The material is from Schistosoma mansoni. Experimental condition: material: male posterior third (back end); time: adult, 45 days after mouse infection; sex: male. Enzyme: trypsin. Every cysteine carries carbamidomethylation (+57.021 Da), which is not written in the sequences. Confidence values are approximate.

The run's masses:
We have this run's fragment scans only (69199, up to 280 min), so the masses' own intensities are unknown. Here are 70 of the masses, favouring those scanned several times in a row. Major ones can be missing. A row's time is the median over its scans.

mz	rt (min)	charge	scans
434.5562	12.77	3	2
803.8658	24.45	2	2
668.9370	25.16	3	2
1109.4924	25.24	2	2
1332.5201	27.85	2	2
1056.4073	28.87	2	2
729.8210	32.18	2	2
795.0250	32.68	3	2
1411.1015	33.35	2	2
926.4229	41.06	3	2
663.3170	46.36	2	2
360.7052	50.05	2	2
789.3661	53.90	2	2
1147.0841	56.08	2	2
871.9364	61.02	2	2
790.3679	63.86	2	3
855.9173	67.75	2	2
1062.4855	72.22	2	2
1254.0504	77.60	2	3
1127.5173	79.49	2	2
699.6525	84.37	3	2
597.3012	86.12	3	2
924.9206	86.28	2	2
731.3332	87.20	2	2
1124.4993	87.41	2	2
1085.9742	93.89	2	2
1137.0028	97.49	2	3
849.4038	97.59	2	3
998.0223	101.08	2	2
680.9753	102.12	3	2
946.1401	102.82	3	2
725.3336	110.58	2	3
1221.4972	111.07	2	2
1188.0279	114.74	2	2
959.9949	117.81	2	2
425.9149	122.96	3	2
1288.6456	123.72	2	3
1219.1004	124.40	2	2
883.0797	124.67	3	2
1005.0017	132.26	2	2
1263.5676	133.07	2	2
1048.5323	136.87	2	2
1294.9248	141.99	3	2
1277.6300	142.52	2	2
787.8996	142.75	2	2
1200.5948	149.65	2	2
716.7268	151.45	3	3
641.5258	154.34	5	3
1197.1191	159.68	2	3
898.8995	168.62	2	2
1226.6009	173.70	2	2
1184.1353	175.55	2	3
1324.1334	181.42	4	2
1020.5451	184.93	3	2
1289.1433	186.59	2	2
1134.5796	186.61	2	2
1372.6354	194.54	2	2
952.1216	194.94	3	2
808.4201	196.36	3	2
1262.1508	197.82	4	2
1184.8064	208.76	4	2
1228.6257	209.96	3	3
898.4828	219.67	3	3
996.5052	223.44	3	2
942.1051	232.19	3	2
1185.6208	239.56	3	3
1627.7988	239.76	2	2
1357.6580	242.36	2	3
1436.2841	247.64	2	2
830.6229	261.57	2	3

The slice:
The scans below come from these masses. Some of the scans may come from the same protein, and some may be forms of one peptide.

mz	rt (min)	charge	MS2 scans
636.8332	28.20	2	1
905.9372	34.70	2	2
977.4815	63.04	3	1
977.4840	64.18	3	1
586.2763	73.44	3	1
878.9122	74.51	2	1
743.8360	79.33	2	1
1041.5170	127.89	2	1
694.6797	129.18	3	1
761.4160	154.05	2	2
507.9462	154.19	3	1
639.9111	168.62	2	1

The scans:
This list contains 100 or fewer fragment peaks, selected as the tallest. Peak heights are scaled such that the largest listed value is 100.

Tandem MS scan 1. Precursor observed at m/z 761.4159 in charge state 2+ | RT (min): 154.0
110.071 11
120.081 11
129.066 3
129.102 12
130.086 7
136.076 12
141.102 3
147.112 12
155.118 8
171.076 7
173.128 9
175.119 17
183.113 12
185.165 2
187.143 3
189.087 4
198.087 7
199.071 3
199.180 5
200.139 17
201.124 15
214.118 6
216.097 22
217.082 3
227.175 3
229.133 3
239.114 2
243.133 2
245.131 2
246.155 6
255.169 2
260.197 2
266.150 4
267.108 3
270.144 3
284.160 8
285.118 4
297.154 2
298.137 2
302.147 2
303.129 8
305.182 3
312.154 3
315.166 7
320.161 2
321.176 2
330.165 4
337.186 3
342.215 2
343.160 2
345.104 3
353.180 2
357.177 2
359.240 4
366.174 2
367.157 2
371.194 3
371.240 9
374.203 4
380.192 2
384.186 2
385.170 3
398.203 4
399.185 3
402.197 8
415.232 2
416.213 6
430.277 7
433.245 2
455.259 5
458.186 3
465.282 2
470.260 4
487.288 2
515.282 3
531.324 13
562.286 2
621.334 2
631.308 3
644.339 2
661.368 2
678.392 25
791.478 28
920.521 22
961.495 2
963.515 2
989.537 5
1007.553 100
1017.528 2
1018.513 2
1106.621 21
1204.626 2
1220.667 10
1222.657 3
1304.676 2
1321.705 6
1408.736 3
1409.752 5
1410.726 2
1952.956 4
Putative peptide: ISTNVSELFTAIAR
Chance of being right: 99%
Source protein: Putative rab5 (A0A3Q0KES8)
Matched peaks: y1 175.119 | y2 246.155 | y3 359.240 | y4 430.277 | y5 531.324 | y6 678.392 | y7 791.478 | y8 920.521 | y9 1007.553 | y10 1106.621 | y11 1220.667 | y12 1321.705 | y13 1408.736 | b2 201.124 | b4 416.213 | b5 515.282 | y3-NH3 342.215 | y9-H2O 989.537 | y12-NH3 1304.676 | b2-H2O 183.113 | b3-H2O 284.160 | b4-H2O 398.203 | b4-NH3 399.185 | a2 173.128 | a5 487.288 | int(ST-H2O) 171.076 | int(ST) 189.087 | int(TN-H2O) 198.087 | int(SE-H2O) 199.071 | int(NV) 214.118 | int(TN) 216.097 | int(SE) 217.082 | int(EL) 243.133 | int(STN-H2O) 285.118 | int(TNV-H2O) 297.154 | int(FTA-H2O) 302.147 | int(STN) 303.129 | int(SEL-H2O) 312.154 | int(TNV) 315.166 | int(FTA) 320.161 | int(SEL) 330.165 | int(STNV) 402.197 | int(LFTA) 433.245 | immonium F 120.081

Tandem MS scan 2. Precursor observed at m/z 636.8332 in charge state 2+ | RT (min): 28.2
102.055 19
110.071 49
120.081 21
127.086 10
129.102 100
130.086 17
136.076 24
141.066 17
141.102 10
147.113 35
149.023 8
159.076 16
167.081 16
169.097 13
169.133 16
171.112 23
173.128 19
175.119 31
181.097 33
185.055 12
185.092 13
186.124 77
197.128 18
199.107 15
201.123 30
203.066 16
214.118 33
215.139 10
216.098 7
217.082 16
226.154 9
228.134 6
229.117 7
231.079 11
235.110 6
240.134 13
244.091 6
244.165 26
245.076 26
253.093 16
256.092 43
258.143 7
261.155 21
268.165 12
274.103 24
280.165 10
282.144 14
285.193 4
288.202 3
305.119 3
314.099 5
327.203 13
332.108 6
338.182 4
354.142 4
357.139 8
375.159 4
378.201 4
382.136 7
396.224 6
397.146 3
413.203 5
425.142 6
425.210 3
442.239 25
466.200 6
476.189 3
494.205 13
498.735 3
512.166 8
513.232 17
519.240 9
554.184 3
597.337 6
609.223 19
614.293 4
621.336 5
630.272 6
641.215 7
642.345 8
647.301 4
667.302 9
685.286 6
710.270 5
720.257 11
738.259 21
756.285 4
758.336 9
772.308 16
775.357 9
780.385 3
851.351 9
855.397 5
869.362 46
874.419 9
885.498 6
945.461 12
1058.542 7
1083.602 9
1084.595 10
Putative peptide: NVIAVQQNEEK at M+1
Chance of being right: 99%
Source protein: Arginyl-tRNA--protein transferase 1 (A0A3Q0KL67)
Matched peaks: y1 147.113 | y4 519.240 | y5 647.301 | y6 775.357 | y7 874.419 | y8 945.461 | y9 1058.542 | b2 214.118 | b3 327.203 | y1-H2O 129.102 | y1-NH3 130.086 | y2-H2O 258.143 | y5-NH3 630.272 | y6-NH3 758.336 | a2 186.124 | immonium E 102.055

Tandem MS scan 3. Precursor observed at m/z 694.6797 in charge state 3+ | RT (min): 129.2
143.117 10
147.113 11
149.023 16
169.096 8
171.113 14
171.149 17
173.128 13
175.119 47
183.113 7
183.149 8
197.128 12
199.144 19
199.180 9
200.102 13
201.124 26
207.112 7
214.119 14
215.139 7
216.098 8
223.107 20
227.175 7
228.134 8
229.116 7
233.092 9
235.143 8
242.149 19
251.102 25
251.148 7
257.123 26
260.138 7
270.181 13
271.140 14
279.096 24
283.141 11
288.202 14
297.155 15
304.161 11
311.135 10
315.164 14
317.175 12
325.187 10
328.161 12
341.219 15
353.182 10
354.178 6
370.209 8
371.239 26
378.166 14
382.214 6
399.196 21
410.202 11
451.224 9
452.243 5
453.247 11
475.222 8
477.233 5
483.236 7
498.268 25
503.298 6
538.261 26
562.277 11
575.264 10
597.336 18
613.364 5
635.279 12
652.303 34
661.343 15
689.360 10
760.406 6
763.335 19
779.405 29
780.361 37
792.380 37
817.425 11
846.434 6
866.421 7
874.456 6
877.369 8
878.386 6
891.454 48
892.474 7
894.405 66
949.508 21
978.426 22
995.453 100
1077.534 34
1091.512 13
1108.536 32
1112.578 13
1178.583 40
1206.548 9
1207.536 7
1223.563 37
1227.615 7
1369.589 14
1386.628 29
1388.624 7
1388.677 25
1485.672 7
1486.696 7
Putative peptide: GAQAAVVVYDITNQNSFER
Chance of being right: 99%
Source protein: Putative rab5 (A0A3Q0KES8)
Matched peaks: y1 175.119 | y2 304.161 | y4 538.261 | y5 652.303 | y6 780.361 | y7 894.405 | y8 995.453 | y9 1108.536 | y10 1223.563 | y11 1386.628 | b3 257.123 | b4 328.161 | b5 399.196 | b6 498.268 | b7 597.336 | y5-NH3 635.279 | y6-NH3 763.335 | y8-NH3 978.426 | y9-NH3 1091.512 | y11-NH3 1369.589 | b4-NH3 311.135 | int(AAV) 242.149 | int(AVV) 270.181 | int(AQA) 271.140 | int(AAVV) 341.219 | int(QAAV) 370.209 | int(VYD) 378.166 | int(VVYD) 477.233

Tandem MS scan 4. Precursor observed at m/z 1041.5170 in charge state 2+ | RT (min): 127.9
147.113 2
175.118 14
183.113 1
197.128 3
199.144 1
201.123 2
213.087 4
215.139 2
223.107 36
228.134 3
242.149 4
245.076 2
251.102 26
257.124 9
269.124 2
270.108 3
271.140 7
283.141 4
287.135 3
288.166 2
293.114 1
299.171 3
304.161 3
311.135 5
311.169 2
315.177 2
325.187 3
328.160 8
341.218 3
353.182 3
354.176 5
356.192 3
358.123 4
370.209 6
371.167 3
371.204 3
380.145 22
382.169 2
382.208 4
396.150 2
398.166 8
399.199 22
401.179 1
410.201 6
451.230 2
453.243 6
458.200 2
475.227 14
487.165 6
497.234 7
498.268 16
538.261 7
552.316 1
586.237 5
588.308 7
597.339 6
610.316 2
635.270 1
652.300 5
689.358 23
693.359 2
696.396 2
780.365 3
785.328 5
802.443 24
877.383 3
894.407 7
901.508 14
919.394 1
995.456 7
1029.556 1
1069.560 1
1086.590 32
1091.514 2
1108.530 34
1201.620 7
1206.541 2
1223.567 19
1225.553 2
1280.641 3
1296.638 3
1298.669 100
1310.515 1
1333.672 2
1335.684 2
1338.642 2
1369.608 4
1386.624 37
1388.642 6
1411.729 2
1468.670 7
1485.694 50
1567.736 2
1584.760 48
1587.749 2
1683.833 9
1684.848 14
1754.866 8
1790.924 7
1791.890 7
The same neutral mass as scan 3, in a different charge state. Shared peaks include scan 3's y4, y5, y6, y7, y8, y9, y10 and y11.
Putative peptide: GAQAAVVVYDITNQNSFER
Chance of being right: 99%
Source protein: Putative rab5 (A0A3Q0KES8)
Matched peaks: y1 175.118 | y2 304.161 | y3 451.230 | y4 538.261 | y5 652.300 | y6 780.365 | y7 894.407 | y8 995.456 | y9 1108.530 | y10 1223.567 | y11 1386.624 | y12 1485.694 | y13 1584.760 | y14 1683.833 | y15 1754.866 | b3 257.124 | b4 328.160 | b5 399.199 | b6 498.268 | b7 597.339 | b8 696.396 | y2-NH3 287.135 | y5-NH3 635.270 | y7-NH3 877.383 | y9-NH3 1091.514 | y10-NH3 1206.541 | y11-NH3 1369.608 | y12-NH3 1468.670 | y13-NH3 1567.736 | b4-NH3 311.135 | b5-NH3 382.169 | b11-H2O 1069.560 | a5 371.204 | int(IT-H2O) 197.128 | int(VV) 199.144 | int(IT) 215.139 | int(AAV) 242.149 | int(AQA) 271.140 | int(AAVV) 341.218 | int(QAAV) 370.209 | int(TNQN) 458.200 | y14 isotope 1684.848

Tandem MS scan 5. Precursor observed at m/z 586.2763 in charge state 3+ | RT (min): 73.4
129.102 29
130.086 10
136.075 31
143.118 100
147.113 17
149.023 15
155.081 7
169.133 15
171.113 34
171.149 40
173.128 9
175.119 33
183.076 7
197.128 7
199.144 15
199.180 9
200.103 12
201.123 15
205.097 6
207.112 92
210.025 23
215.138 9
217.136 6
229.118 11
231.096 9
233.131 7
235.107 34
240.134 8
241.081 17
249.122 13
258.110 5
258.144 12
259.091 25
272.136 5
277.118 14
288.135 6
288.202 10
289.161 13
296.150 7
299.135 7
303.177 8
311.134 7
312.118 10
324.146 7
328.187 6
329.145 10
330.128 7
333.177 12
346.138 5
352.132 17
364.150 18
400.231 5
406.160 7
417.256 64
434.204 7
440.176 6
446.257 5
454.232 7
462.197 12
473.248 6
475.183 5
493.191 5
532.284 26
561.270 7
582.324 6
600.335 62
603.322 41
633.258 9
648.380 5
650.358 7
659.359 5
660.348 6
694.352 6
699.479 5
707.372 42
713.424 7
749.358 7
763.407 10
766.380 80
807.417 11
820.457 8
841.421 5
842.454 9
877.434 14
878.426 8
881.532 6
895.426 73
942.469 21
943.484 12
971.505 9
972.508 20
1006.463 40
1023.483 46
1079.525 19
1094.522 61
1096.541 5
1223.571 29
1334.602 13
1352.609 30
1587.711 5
Putative peptide: AVSFEEAQEYADKNR
Chance of being right: 99%
Source protein: Putative rab5 (A0A3Q0KES8)
Matched peaks: y1 175.119 | y2 289.161 | y3 417.256 | y4 532.284 | y5 603.322 | y6 766.380 | y7 895.426 | y8 1023.483 | y9 1094.522 | y10 1223.571 | y11 1352.609 | b2 171.113 | b3 258.144 | y2-NH3 272.136 | y3-NH3 400.231 | y6-NH3 749.358 | y8-NH3 1006.463 | y11-H2O 1334.602 | b3-H2O 240.134 | a2 143.118 | int(AQ) 200.103 | int(SF-CO) 207.112 | int(EE-CO) 231.096 | int(SF) 235.107 | int(EE-H2O) 241.081 | int(FE-CO) 249.122 | int(QE) 258.110 | int(EE) 259.091 | int(FE) 277.118 | int(EAQ-H2O) 311.134 | int(EEA-H2O) 312.118 | int(EAQ) 329.145 | int(EEA) 330.128 | int(SFE-H2O) 346.138 | int(SFE) 364.150 | int(FEE) 406.160 | int(SFEE) 493.191 | immonium Y 136.075

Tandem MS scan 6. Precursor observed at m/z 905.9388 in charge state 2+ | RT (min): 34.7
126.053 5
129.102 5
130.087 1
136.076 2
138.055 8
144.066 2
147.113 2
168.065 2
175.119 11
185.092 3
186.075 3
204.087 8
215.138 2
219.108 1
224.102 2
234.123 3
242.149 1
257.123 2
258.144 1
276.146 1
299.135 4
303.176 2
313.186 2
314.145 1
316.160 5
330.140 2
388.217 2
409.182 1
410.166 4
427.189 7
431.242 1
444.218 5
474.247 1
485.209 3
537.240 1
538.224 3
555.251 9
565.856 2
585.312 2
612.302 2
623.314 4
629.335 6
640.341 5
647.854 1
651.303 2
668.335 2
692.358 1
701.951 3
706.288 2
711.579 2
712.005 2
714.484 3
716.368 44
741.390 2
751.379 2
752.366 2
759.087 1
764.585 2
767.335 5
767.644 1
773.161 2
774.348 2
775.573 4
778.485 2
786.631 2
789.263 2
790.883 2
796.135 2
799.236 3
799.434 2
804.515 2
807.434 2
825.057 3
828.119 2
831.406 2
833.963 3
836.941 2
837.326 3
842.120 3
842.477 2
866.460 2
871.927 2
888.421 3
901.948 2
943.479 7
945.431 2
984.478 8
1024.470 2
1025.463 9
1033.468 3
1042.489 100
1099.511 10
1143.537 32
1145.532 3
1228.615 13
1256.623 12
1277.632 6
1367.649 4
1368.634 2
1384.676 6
Putative peptide: PSGGQQLTPNDSPTQQR
Chance of being right: 99%
Source protein: Putative rab5 (A0A3Q0KES8)
Matched peaks: y1 175.119 | y2 303.176 | y5 629.335 | y6 716.368 | y8 945.431 | y9 1042.489 | y10 1143.537 | y11 1256.623 | y12 1384.676 | b2 185.092 | b4 299.135 | b5 427.189 | b6 555.251 | b7 668.335 | y9-H2O 1024.470 | y9-NH3 1025.463 | y12-NH3 1367.649 | b3-H2O 224.102 | b5-H2O 409.182 | b5-NH3 410.166 | b6-H2O 537.240 | b6-NH3 538.224 | b7-NH3 651.303 | b8-H2O 751.379 | a7 640.341 | int(LT) 215.138 | int(QL) 242.149 | int(QQ) 257.123 | int(GQQ) 314.145 | int(SGGQ) 330.140

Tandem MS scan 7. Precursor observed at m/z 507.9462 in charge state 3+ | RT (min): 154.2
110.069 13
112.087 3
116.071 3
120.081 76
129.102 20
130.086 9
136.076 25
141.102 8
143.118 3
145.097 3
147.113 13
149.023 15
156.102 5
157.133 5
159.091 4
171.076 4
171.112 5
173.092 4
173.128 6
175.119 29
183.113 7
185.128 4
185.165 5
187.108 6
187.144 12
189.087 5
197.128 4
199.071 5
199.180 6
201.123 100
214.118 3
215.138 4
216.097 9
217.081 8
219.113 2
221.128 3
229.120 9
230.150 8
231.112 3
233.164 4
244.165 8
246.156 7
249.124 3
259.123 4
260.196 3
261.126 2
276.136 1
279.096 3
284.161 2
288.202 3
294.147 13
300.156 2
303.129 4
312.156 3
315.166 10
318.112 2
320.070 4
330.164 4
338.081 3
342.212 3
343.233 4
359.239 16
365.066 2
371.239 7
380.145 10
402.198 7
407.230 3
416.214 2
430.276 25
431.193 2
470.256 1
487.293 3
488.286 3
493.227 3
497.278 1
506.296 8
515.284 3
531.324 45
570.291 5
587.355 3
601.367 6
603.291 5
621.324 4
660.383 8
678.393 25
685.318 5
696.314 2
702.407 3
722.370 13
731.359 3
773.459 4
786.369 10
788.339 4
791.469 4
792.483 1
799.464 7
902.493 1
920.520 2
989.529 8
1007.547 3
The same neutral mass as scan 1, at another charge and at about the same time. The peaks in common include scan 1's y2, y3, y4, y5, y6, y7, y8 and y9.
Putative peptide: ISTNVSELFTAIAR
Chance of being right: 99%
Source protein: Putative rab5 (A0A3Q0KES8)
Matched peaks: y1 175.119 | y2 246.156 | y3 359.239 | y4 430.276 | y5 531.324 | y6 678.393 | y7 791.469 | y8 920.520 | y9 1007.547 | b2 201.123 | b4 416.214 | b5 515.284 | b7 731.359 | y3-NH3 342.212 | y6-H2O 660.383 | y7-H2O 773.459 | y9-H2O 989.529 | b2-H2O 183.113 | b3-H2O 284.161 | b5-H2O 497.278 | a2 173.128 | int(TA-CO) 145.097 | int(AI-CO) 157.133 | int(ST-H2O) 171.076 | int(TA) 173.092 | int(AI) 185.128 | int(VS) 187.108 | int(ST) 189.087 | int(SE-H2O) 199.071 | int(NV) 214.118 | int(TN) 216.097 | int(SE) 217.081 | int(FT-CO) 221.128 | int(FT-H2O) 231.112 | int(FT) 249.124 | int(STN) 303.129 | int(SEL-H2O) 312.156 | int(TNV) 315.166 | int(SEL) 330.164 | int(STNV) 402.198 | immonium R-NH3 112.087 | immonium F 120.081

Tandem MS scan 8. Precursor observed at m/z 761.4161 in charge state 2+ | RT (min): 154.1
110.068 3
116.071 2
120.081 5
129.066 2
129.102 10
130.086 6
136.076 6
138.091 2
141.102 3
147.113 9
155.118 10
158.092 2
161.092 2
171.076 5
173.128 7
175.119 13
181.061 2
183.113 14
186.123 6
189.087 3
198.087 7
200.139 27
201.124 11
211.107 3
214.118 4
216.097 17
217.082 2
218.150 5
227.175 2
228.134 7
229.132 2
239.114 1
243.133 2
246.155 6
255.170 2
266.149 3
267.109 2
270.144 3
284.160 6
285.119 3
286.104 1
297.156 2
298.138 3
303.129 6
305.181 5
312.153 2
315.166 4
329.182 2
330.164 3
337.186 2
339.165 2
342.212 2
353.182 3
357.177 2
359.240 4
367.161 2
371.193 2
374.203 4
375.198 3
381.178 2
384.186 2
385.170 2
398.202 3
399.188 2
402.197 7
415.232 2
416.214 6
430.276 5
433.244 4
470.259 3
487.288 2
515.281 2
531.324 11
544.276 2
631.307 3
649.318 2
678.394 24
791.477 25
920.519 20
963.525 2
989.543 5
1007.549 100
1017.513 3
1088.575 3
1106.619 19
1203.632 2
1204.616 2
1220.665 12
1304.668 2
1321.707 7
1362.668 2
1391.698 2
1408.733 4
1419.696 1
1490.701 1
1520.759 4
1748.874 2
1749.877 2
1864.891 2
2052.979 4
Same precursor as scan 1 and at about the same time. Shared peaks include scan 1's y6, y7, y8, y9, y10, y11, y12 and y13.
Putative peptide: ISTNVSELFTAIAR
Chance of being right: 99%
Source protein: Putative rab5 (A0A3Q0KES8)
Matched peaks: y1 175.119 | y2 246.155 | y3 359.240 | y4 430.276 | y5 531.324 | y6 678.394 | y7 791.477 | y8 920.519 | y9 1007.549 | y10 1106.619 | y11 1220.665 | y12 1321.707 | y13 1408.733 | b2 201.124 | b4 416.214 | b5 515.281 | y1-NH3 158.092 | y2-NH3 229.132 | y3-NH3 342.212 | y9-H2O 989.543 | y11-NH3 1203.632 | b2-H2O 183.113 | b3-H2O 284.160 | b4-H2O 398.202 | b4-NH3 399.188 | a2 173.128 | a5 487.288 | int(ST-CO) 161.092 | int(ST-H2O) 171.076 | int(NV-CO) 186.123 | int(ST) 189.087 | int(TN-H2O) 198.087 | int(NV) 214.118 | int(TN) 216.097 | int(SE) 217.082 | int(EL) 243.133 | int(STN-H2O) 285.119 | int(TNV-H2O) 297.156 | int(STN) 303.129 | int(SEL-H2O) 312.153 | int(TNV) 315.166 | int(SEL) 330.164 | int(STNV) 402.197 | int(LFTA) 433.244 | immonium F 120.081

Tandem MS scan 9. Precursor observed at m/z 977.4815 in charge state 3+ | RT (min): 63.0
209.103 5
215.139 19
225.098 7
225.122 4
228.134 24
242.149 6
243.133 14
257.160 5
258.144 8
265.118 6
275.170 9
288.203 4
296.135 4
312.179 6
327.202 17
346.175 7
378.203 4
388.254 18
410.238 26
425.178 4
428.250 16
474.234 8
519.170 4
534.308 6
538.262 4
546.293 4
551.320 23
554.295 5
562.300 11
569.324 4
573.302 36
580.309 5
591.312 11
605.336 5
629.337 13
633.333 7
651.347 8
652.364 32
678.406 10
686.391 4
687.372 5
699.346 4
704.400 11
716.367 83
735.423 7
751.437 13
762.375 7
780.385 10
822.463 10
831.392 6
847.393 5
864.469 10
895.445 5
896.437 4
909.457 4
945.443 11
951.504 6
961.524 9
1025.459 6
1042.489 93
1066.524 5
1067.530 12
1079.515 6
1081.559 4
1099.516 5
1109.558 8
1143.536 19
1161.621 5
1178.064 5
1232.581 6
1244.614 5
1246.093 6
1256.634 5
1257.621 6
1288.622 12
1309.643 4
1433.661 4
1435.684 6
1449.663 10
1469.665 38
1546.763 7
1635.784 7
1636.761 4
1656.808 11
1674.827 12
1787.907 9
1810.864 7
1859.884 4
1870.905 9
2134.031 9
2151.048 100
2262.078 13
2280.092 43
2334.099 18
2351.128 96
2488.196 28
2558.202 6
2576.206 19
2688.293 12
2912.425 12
Relative to scan 6, the neutral mass is about 1119.56 Da heavier. The peaks in common include that scan's y5, y6, y8, y9, y10 and y11. Moved by the same mass: scan 6's b5 to 1546.763 (b15 here), b6 to 1674.827 (b16 here), b7 to 1787.907 (b17 here).
Putative peptide: ELLSHAEPSRPSGGQQLTPNDSPTQQR
Chance of being right: 99%
Source protein: Putative rab5 (A0A3Q0KES8)
Matched peaks: y5 629.337 | y6 716.367 | y7 831.392 | y8 945.443 | y9 1042.489 | y10 1143.536 | y11 1256.634 | y17 1810.864 | y20 2151.048 | y21 2280.092 | y22 2351.128 | y23 2488.196 | y23(2+) 1244.614 | y25 2688.293 | b2 243.133 | b5 580.309 | b6 651.347 | b7 780.385 | b15 1546.763 | b16 1674.827 | b17 1787.907 | y6-NH3 699.346 | y9-NH3 1025.459 | y20-NH3 2134.031 | y20-NH3(2+) 1067.530 | y21-H2O 2262.078 | y22-NH3 2334.099 | y24-NH3 2558.202 | b2-H2O 225.122 | b5-H2O 562.300 | b6-H2O 633.333 | b7-H2O 762.375 | b16-H2O 1656.808 | b21-NH3(2+) 1099.516 | a2 215.139 | int(HA) 209.103 | int(SH) 225.098 | int(QL) 242.149 | int(SHA) 296.135 | int(SHAE) 425.178

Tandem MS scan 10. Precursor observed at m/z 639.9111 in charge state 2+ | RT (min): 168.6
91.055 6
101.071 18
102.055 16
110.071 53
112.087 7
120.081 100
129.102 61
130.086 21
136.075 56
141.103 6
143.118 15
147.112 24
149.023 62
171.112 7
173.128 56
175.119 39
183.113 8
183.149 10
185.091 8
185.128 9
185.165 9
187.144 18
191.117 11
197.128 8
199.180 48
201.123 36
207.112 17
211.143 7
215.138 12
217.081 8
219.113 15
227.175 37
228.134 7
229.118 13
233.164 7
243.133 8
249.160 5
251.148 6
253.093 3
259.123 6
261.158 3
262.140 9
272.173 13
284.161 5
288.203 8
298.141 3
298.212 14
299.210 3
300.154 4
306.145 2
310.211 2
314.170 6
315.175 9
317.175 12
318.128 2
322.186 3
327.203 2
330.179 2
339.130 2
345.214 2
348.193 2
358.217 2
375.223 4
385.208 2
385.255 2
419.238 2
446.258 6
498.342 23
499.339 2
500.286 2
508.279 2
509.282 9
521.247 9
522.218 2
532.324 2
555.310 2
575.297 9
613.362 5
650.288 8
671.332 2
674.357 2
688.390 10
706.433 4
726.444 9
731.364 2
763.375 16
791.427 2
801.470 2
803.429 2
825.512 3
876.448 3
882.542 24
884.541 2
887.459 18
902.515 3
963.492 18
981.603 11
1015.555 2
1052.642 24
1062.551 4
Putative peptide: LIAVGVIDLLPR
Chance of being right: 99%
Source protein: Arginyl-tRNA--protein transferase 1 (A0A3Q0KL67)
Matched peaks: y1 175.119 | y2 272.173 | y3 385.255 | y4 498.342 | y5 613.362 | y6 726.444 | y7 825.512 | y8 882.542 | y9 981.603 | y10 1052.642 | b2 227.175 | b3 298.212 | a2 199.180 | int(AVG) 228.134 | int(AVGV) 327.203 | int(GVID) 385.208 | immonium R-NH3 112.087

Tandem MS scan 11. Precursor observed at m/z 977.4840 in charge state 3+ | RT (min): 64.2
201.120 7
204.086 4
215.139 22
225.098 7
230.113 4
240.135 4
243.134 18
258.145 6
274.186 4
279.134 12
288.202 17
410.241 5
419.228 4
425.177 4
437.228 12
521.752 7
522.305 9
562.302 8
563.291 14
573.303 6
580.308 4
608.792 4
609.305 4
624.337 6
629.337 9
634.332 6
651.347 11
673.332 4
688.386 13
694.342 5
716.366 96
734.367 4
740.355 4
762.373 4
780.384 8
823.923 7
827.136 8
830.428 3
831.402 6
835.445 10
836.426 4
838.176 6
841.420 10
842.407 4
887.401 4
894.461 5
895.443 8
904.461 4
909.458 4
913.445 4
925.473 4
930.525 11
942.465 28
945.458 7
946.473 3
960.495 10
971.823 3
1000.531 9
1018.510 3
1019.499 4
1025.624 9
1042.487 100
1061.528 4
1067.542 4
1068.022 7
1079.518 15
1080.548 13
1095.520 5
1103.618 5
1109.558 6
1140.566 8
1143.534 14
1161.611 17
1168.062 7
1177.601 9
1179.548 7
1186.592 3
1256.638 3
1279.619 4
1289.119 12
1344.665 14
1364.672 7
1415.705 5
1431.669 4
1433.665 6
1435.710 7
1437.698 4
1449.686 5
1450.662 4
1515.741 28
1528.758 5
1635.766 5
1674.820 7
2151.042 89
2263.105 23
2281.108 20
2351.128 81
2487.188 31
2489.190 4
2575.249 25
The same precursor as scan 9. Shared peaks include scan 9's y5, y6, y7, y9, y10, y11, y20 and y22.
Putative peptide: ELLSHAEPSRPSGGQQLTPNDSPTQQR
Chance of being right: 90%
Source protein: Putative rab5 (A0A3Q0KES8)
Matched peaks: y5 629.337 | y6 716.366 | y7 831.402 | y9 1042.487 | y9(2+) 521.752 | y10 1143.534 | y11 1256.638 | y20 2151.042 | y21(2+) 1140.566 | y22 2351.128 | y24 2575.249 | y25(2+) 1344.665 | b2 243.134 | b5 580.308 | b6 651.347 | b7 780.384 | b11(2+) 609.305 | b16 1674.820 | b17(2+) 894.461 | y19-H2O(2+) 1018.510 | y21-NH3 2263.105 | y24-NH3(2+) 1279.619 | b5-H2O 562.302 | b7-H2O 762.373 | b9-H2O 946.473 | b15-H2O 1528.758 | a2 215.139 | prec-NH3(3+) 971.823 | int(SH) 225.098 | int(TQ) 230.113 | int(SHAE) 425.177

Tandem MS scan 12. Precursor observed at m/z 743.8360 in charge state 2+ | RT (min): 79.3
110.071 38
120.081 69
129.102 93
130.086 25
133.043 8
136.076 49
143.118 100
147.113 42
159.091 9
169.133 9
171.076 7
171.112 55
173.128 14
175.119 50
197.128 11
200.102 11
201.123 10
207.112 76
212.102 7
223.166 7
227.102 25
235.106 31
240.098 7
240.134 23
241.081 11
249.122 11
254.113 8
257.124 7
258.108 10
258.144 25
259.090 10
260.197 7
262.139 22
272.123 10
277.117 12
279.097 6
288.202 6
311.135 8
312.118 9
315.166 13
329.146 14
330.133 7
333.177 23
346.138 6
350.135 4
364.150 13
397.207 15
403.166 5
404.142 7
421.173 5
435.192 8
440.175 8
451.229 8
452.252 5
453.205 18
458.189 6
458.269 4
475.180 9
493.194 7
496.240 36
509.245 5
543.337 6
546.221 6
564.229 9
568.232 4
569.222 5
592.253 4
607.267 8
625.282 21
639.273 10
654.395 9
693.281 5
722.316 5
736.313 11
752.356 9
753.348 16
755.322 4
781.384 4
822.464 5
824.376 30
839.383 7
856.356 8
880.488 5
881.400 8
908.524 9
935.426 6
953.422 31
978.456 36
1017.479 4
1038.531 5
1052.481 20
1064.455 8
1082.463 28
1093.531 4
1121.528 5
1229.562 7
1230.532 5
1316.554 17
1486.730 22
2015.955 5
Relative to scan 5, this peptide measures about 270.15 Da lighter. Shared peaks include that scan's b2 and b3. Moved by the same mass: that scan's y4 to 262.139 (y2 here), y5 to 333.177 (y3 here), y6 to 496.240 (y4 here), y7 to 625.282 (y5 here), y8 to 753.348 (y6 here).
Putative peptide: AVSFEEAQEYADK
Chance of being right: 99%
Source protein: Putative rab5 (A0A3Q0KES8)
Matched peaks: y1 147.113 | y2 262.139 | y3 333.177 | y4 496.240 | y5 625.282 | y6 753.348 | y7 824.376 | y8 953.422 | y9 1082.463 | y11 1316.554 | b2 171.112 | b3 258.144 | y1-H2O 129.102 | y1-NH3 130.086 | y3-H2O 315.166 | y5-H2O 607.267 | y6-NH3 736.313 | y9-H2O 1064.455 | b3-H2O 240.134 | a2 143.118 | int(AQ) 200.102 | int(SF-CO) 207.112 | int(SF) 235.106 | int(QE-H2O) 240.098 | int(EE-H2O) 241.081 | int(FE-CO) 249.122 | int(QE) 258.108 | int(EE) 259.090 | int(FE) 277.117 | int(EAQ-H2O) 311.135 | int(EAQ) 329.146 | int(SFE-H2O) 346.138 | int(YAD) 350.135 | int(SFE) 364.150 | int(QEY) 421.173 | int(EEAQ) 458.189 | int(SFEE) 493.194 | immonium F 120.081 | immonium Y 136.076
Likely also present: NPFERPGPPEKPEIADYDR/3 at m/z 743.03, with y1 175.119 | b2 212.102 | y3 453.205 | y4 568.232 | y5 639.273 | y6 752.356 | y7 881.400 | y8 978.456 | b10 1121.528

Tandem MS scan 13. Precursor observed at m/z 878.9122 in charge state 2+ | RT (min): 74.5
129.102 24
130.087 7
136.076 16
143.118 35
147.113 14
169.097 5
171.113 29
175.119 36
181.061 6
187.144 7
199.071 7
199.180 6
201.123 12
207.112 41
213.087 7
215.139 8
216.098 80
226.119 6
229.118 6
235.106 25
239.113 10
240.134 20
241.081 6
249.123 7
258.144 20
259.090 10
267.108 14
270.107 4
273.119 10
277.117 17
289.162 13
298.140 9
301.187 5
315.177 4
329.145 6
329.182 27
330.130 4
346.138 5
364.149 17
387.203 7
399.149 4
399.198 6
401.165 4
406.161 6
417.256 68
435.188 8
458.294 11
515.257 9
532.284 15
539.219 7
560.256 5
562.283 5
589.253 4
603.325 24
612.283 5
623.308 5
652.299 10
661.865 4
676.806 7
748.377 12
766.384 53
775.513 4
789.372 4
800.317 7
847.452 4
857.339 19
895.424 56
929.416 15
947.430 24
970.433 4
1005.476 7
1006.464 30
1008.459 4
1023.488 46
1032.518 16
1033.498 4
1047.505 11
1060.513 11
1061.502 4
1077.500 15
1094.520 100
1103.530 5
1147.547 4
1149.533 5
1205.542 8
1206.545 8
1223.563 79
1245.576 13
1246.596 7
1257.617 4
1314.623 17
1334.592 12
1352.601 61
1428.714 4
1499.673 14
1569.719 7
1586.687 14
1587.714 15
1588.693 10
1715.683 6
The same neutral mass as scan 5, at another charge. Recurring here: scan 5's y4, y5, y6, y7, y8, y9, y10 and y11.
Putative peptide: AVSFEEAQEYADKNR
Chance of being right: 99%
Source protein: Putative rab5 (A0A3Q0KES8)
Matched peaks: y1 175.119 | y2 289.162 | y3 417.256 | y4 532.284 | y5 603.325 | y6 766.384 | y7 895.424 | y8 1023.488 | y9 1094.520 | y10 1223.563 | y10(2+) 612.283 | y11 1352.601 | y11(2+) 676.806 | y12 1499.673 | b2 171.113 | b3 258.144 | y4-NH3 515.257 | y6-H2O 748.377 | y8-H2O 1005.476 | y8-NH3 1006.464 | y9-NH3 1077.500 | y10-H2O 1205.542 | y10-NH3 1206.545 | y11-H2O 1334.592 | b3-H2O 240.134 | b4-H2O 387.203 | a2 143.118 | int(SF-CO) 207.112 | int(SF) 235.106 | int(EE-H2O) 241.081 | int(FE-CO) 249.123 | int(EE) 259.090 | int(FE) 277.117 | int(EAQ) 329.145 | int(EEA) 330.130 | int(SFE-H2O) 346.138 | int(SFE) 364.149 | int(FEE) 406.161 | immonium Y 136.076

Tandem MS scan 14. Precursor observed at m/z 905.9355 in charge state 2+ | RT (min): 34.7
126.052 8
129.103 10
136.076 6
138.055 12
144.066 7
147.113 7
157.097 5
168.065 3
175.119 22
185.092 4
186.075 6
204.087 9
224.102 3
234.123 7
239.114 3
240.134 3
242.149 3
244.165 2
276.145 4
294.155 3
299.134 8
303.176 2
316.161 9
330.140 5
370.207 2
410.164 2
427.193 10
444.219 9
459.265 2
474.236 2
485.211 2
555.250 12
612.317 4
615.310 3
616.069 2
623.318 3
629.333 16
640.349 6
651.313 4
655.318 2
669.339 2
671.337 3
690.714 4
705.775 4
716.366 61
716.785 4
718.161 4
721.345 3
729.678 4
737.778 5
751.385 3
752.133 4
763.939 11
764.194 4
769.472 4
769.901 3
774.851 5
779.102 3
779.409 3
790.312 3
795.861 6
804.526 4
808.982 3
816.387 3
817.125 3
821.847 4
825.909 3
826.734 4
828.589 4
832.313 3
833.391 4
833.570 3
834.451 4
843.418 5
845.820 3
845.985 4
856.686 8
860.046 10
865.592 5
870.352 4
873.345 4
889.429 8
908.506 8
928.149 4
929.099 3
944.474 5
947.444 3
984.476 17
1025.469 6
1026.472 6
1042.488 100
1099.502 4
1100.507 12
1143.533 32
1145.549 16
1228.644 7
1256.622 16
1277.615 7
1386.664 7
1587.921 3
Same precursor as scan 6 and at about the same time. Shared peaks include scan 6's b6, y1, y2, y5, y6, y9, y10 and y11.
Putative peptide: PSGGQQLTPNDSPTQQR
Chance of being right: 99%
Source protein: Putative rab5 (A0A3Q0KES8)
Matched peaks: y1 175.119 | y2 303.176 | y5 629.333 | y6 716.366 | y9 1042.488 | y10 1143.533 | y11 1256.622 | b2 185.092 | b4 299.134 | b5 427.193 | b6 555.250 | y5-NH3 612.317 | y9-NH3 1025.469 | b3-H2O 224.102 | b5-NH3 410.164 | b7-NH3 651.313 | a2 157.097 | int(QL) 242.149 | int(SGGQ) 330.140 | int(QQL) 370.207 | y9-NH3 isotope 1026.472

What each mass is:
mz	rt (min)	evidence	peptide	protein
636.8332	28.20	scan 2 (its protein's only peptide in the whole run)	NVIAVQQNEEK at M+1	Arginyl-tRNA--protein transferase 1 (A0A3Q0KL67) (rests on one peptide)
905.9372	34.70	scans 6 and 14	PSGGQQLTPNDSPTQQR	Putative rab5 (A0A3Q0KES8)
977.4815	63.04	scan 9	ELLSHAEPSRPSGGQQLTPNDSPTQQR	Putative rab5 (A0A3Q0KES8)
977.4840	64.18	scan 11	ELLSHAEPSRPSGGQQLTPNDSPTQQR	Putative rab5 (A0A3Q0KES8)
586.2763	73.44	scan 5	AVSFEEAQEYADKNR	Putative rab5 (A0A3Q0KES8)
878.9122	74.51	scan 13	AVSFEEAQEYADKNR	Putative rab5 (A0A3Q0KES8)
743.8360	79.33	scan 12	AVSFEEAQEYADK	Putative rab5 (A0A3Q0KES8)
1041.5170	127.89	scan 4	GAQAAVVVYDITNQNSFER	Putative rab5 (A0A3Q0KES8)
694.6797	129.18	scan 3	GAQAAVVVYDITNQNSFER	Putative rab5 (A0A3Q0KES8)
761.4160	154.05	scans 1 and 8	ISTNVSELFTAIAR	Putative rab5 (A0A3Q0KES8)
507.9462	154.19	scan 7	ISTNVSELFTAIAR	Putative rab5 (A0A3Q0KES8)
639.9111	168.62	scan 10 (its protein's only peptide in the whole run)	LIAVGVIDLLPR	Arginyl-tRNA--protein transferase 1 (A0A3Q0KL67) (rests on one peptide)

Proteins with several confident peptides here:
- Scans 1, 3, 4, 5, 6, 7, 8, 9, 11, 12, 13 and 14: 6 peptides of Putative rab5 (A0A3Q0KES8). These scans cover residues 80-98, 130-144 and 154-194 of its 198 residues.
- Scans 2 and 10: 2 peptides of Arginyl-tRNA--protein transferase 1 (A0A3Q0KL67). These scans cover residues 143-153 and 366-377 of its 597 residues.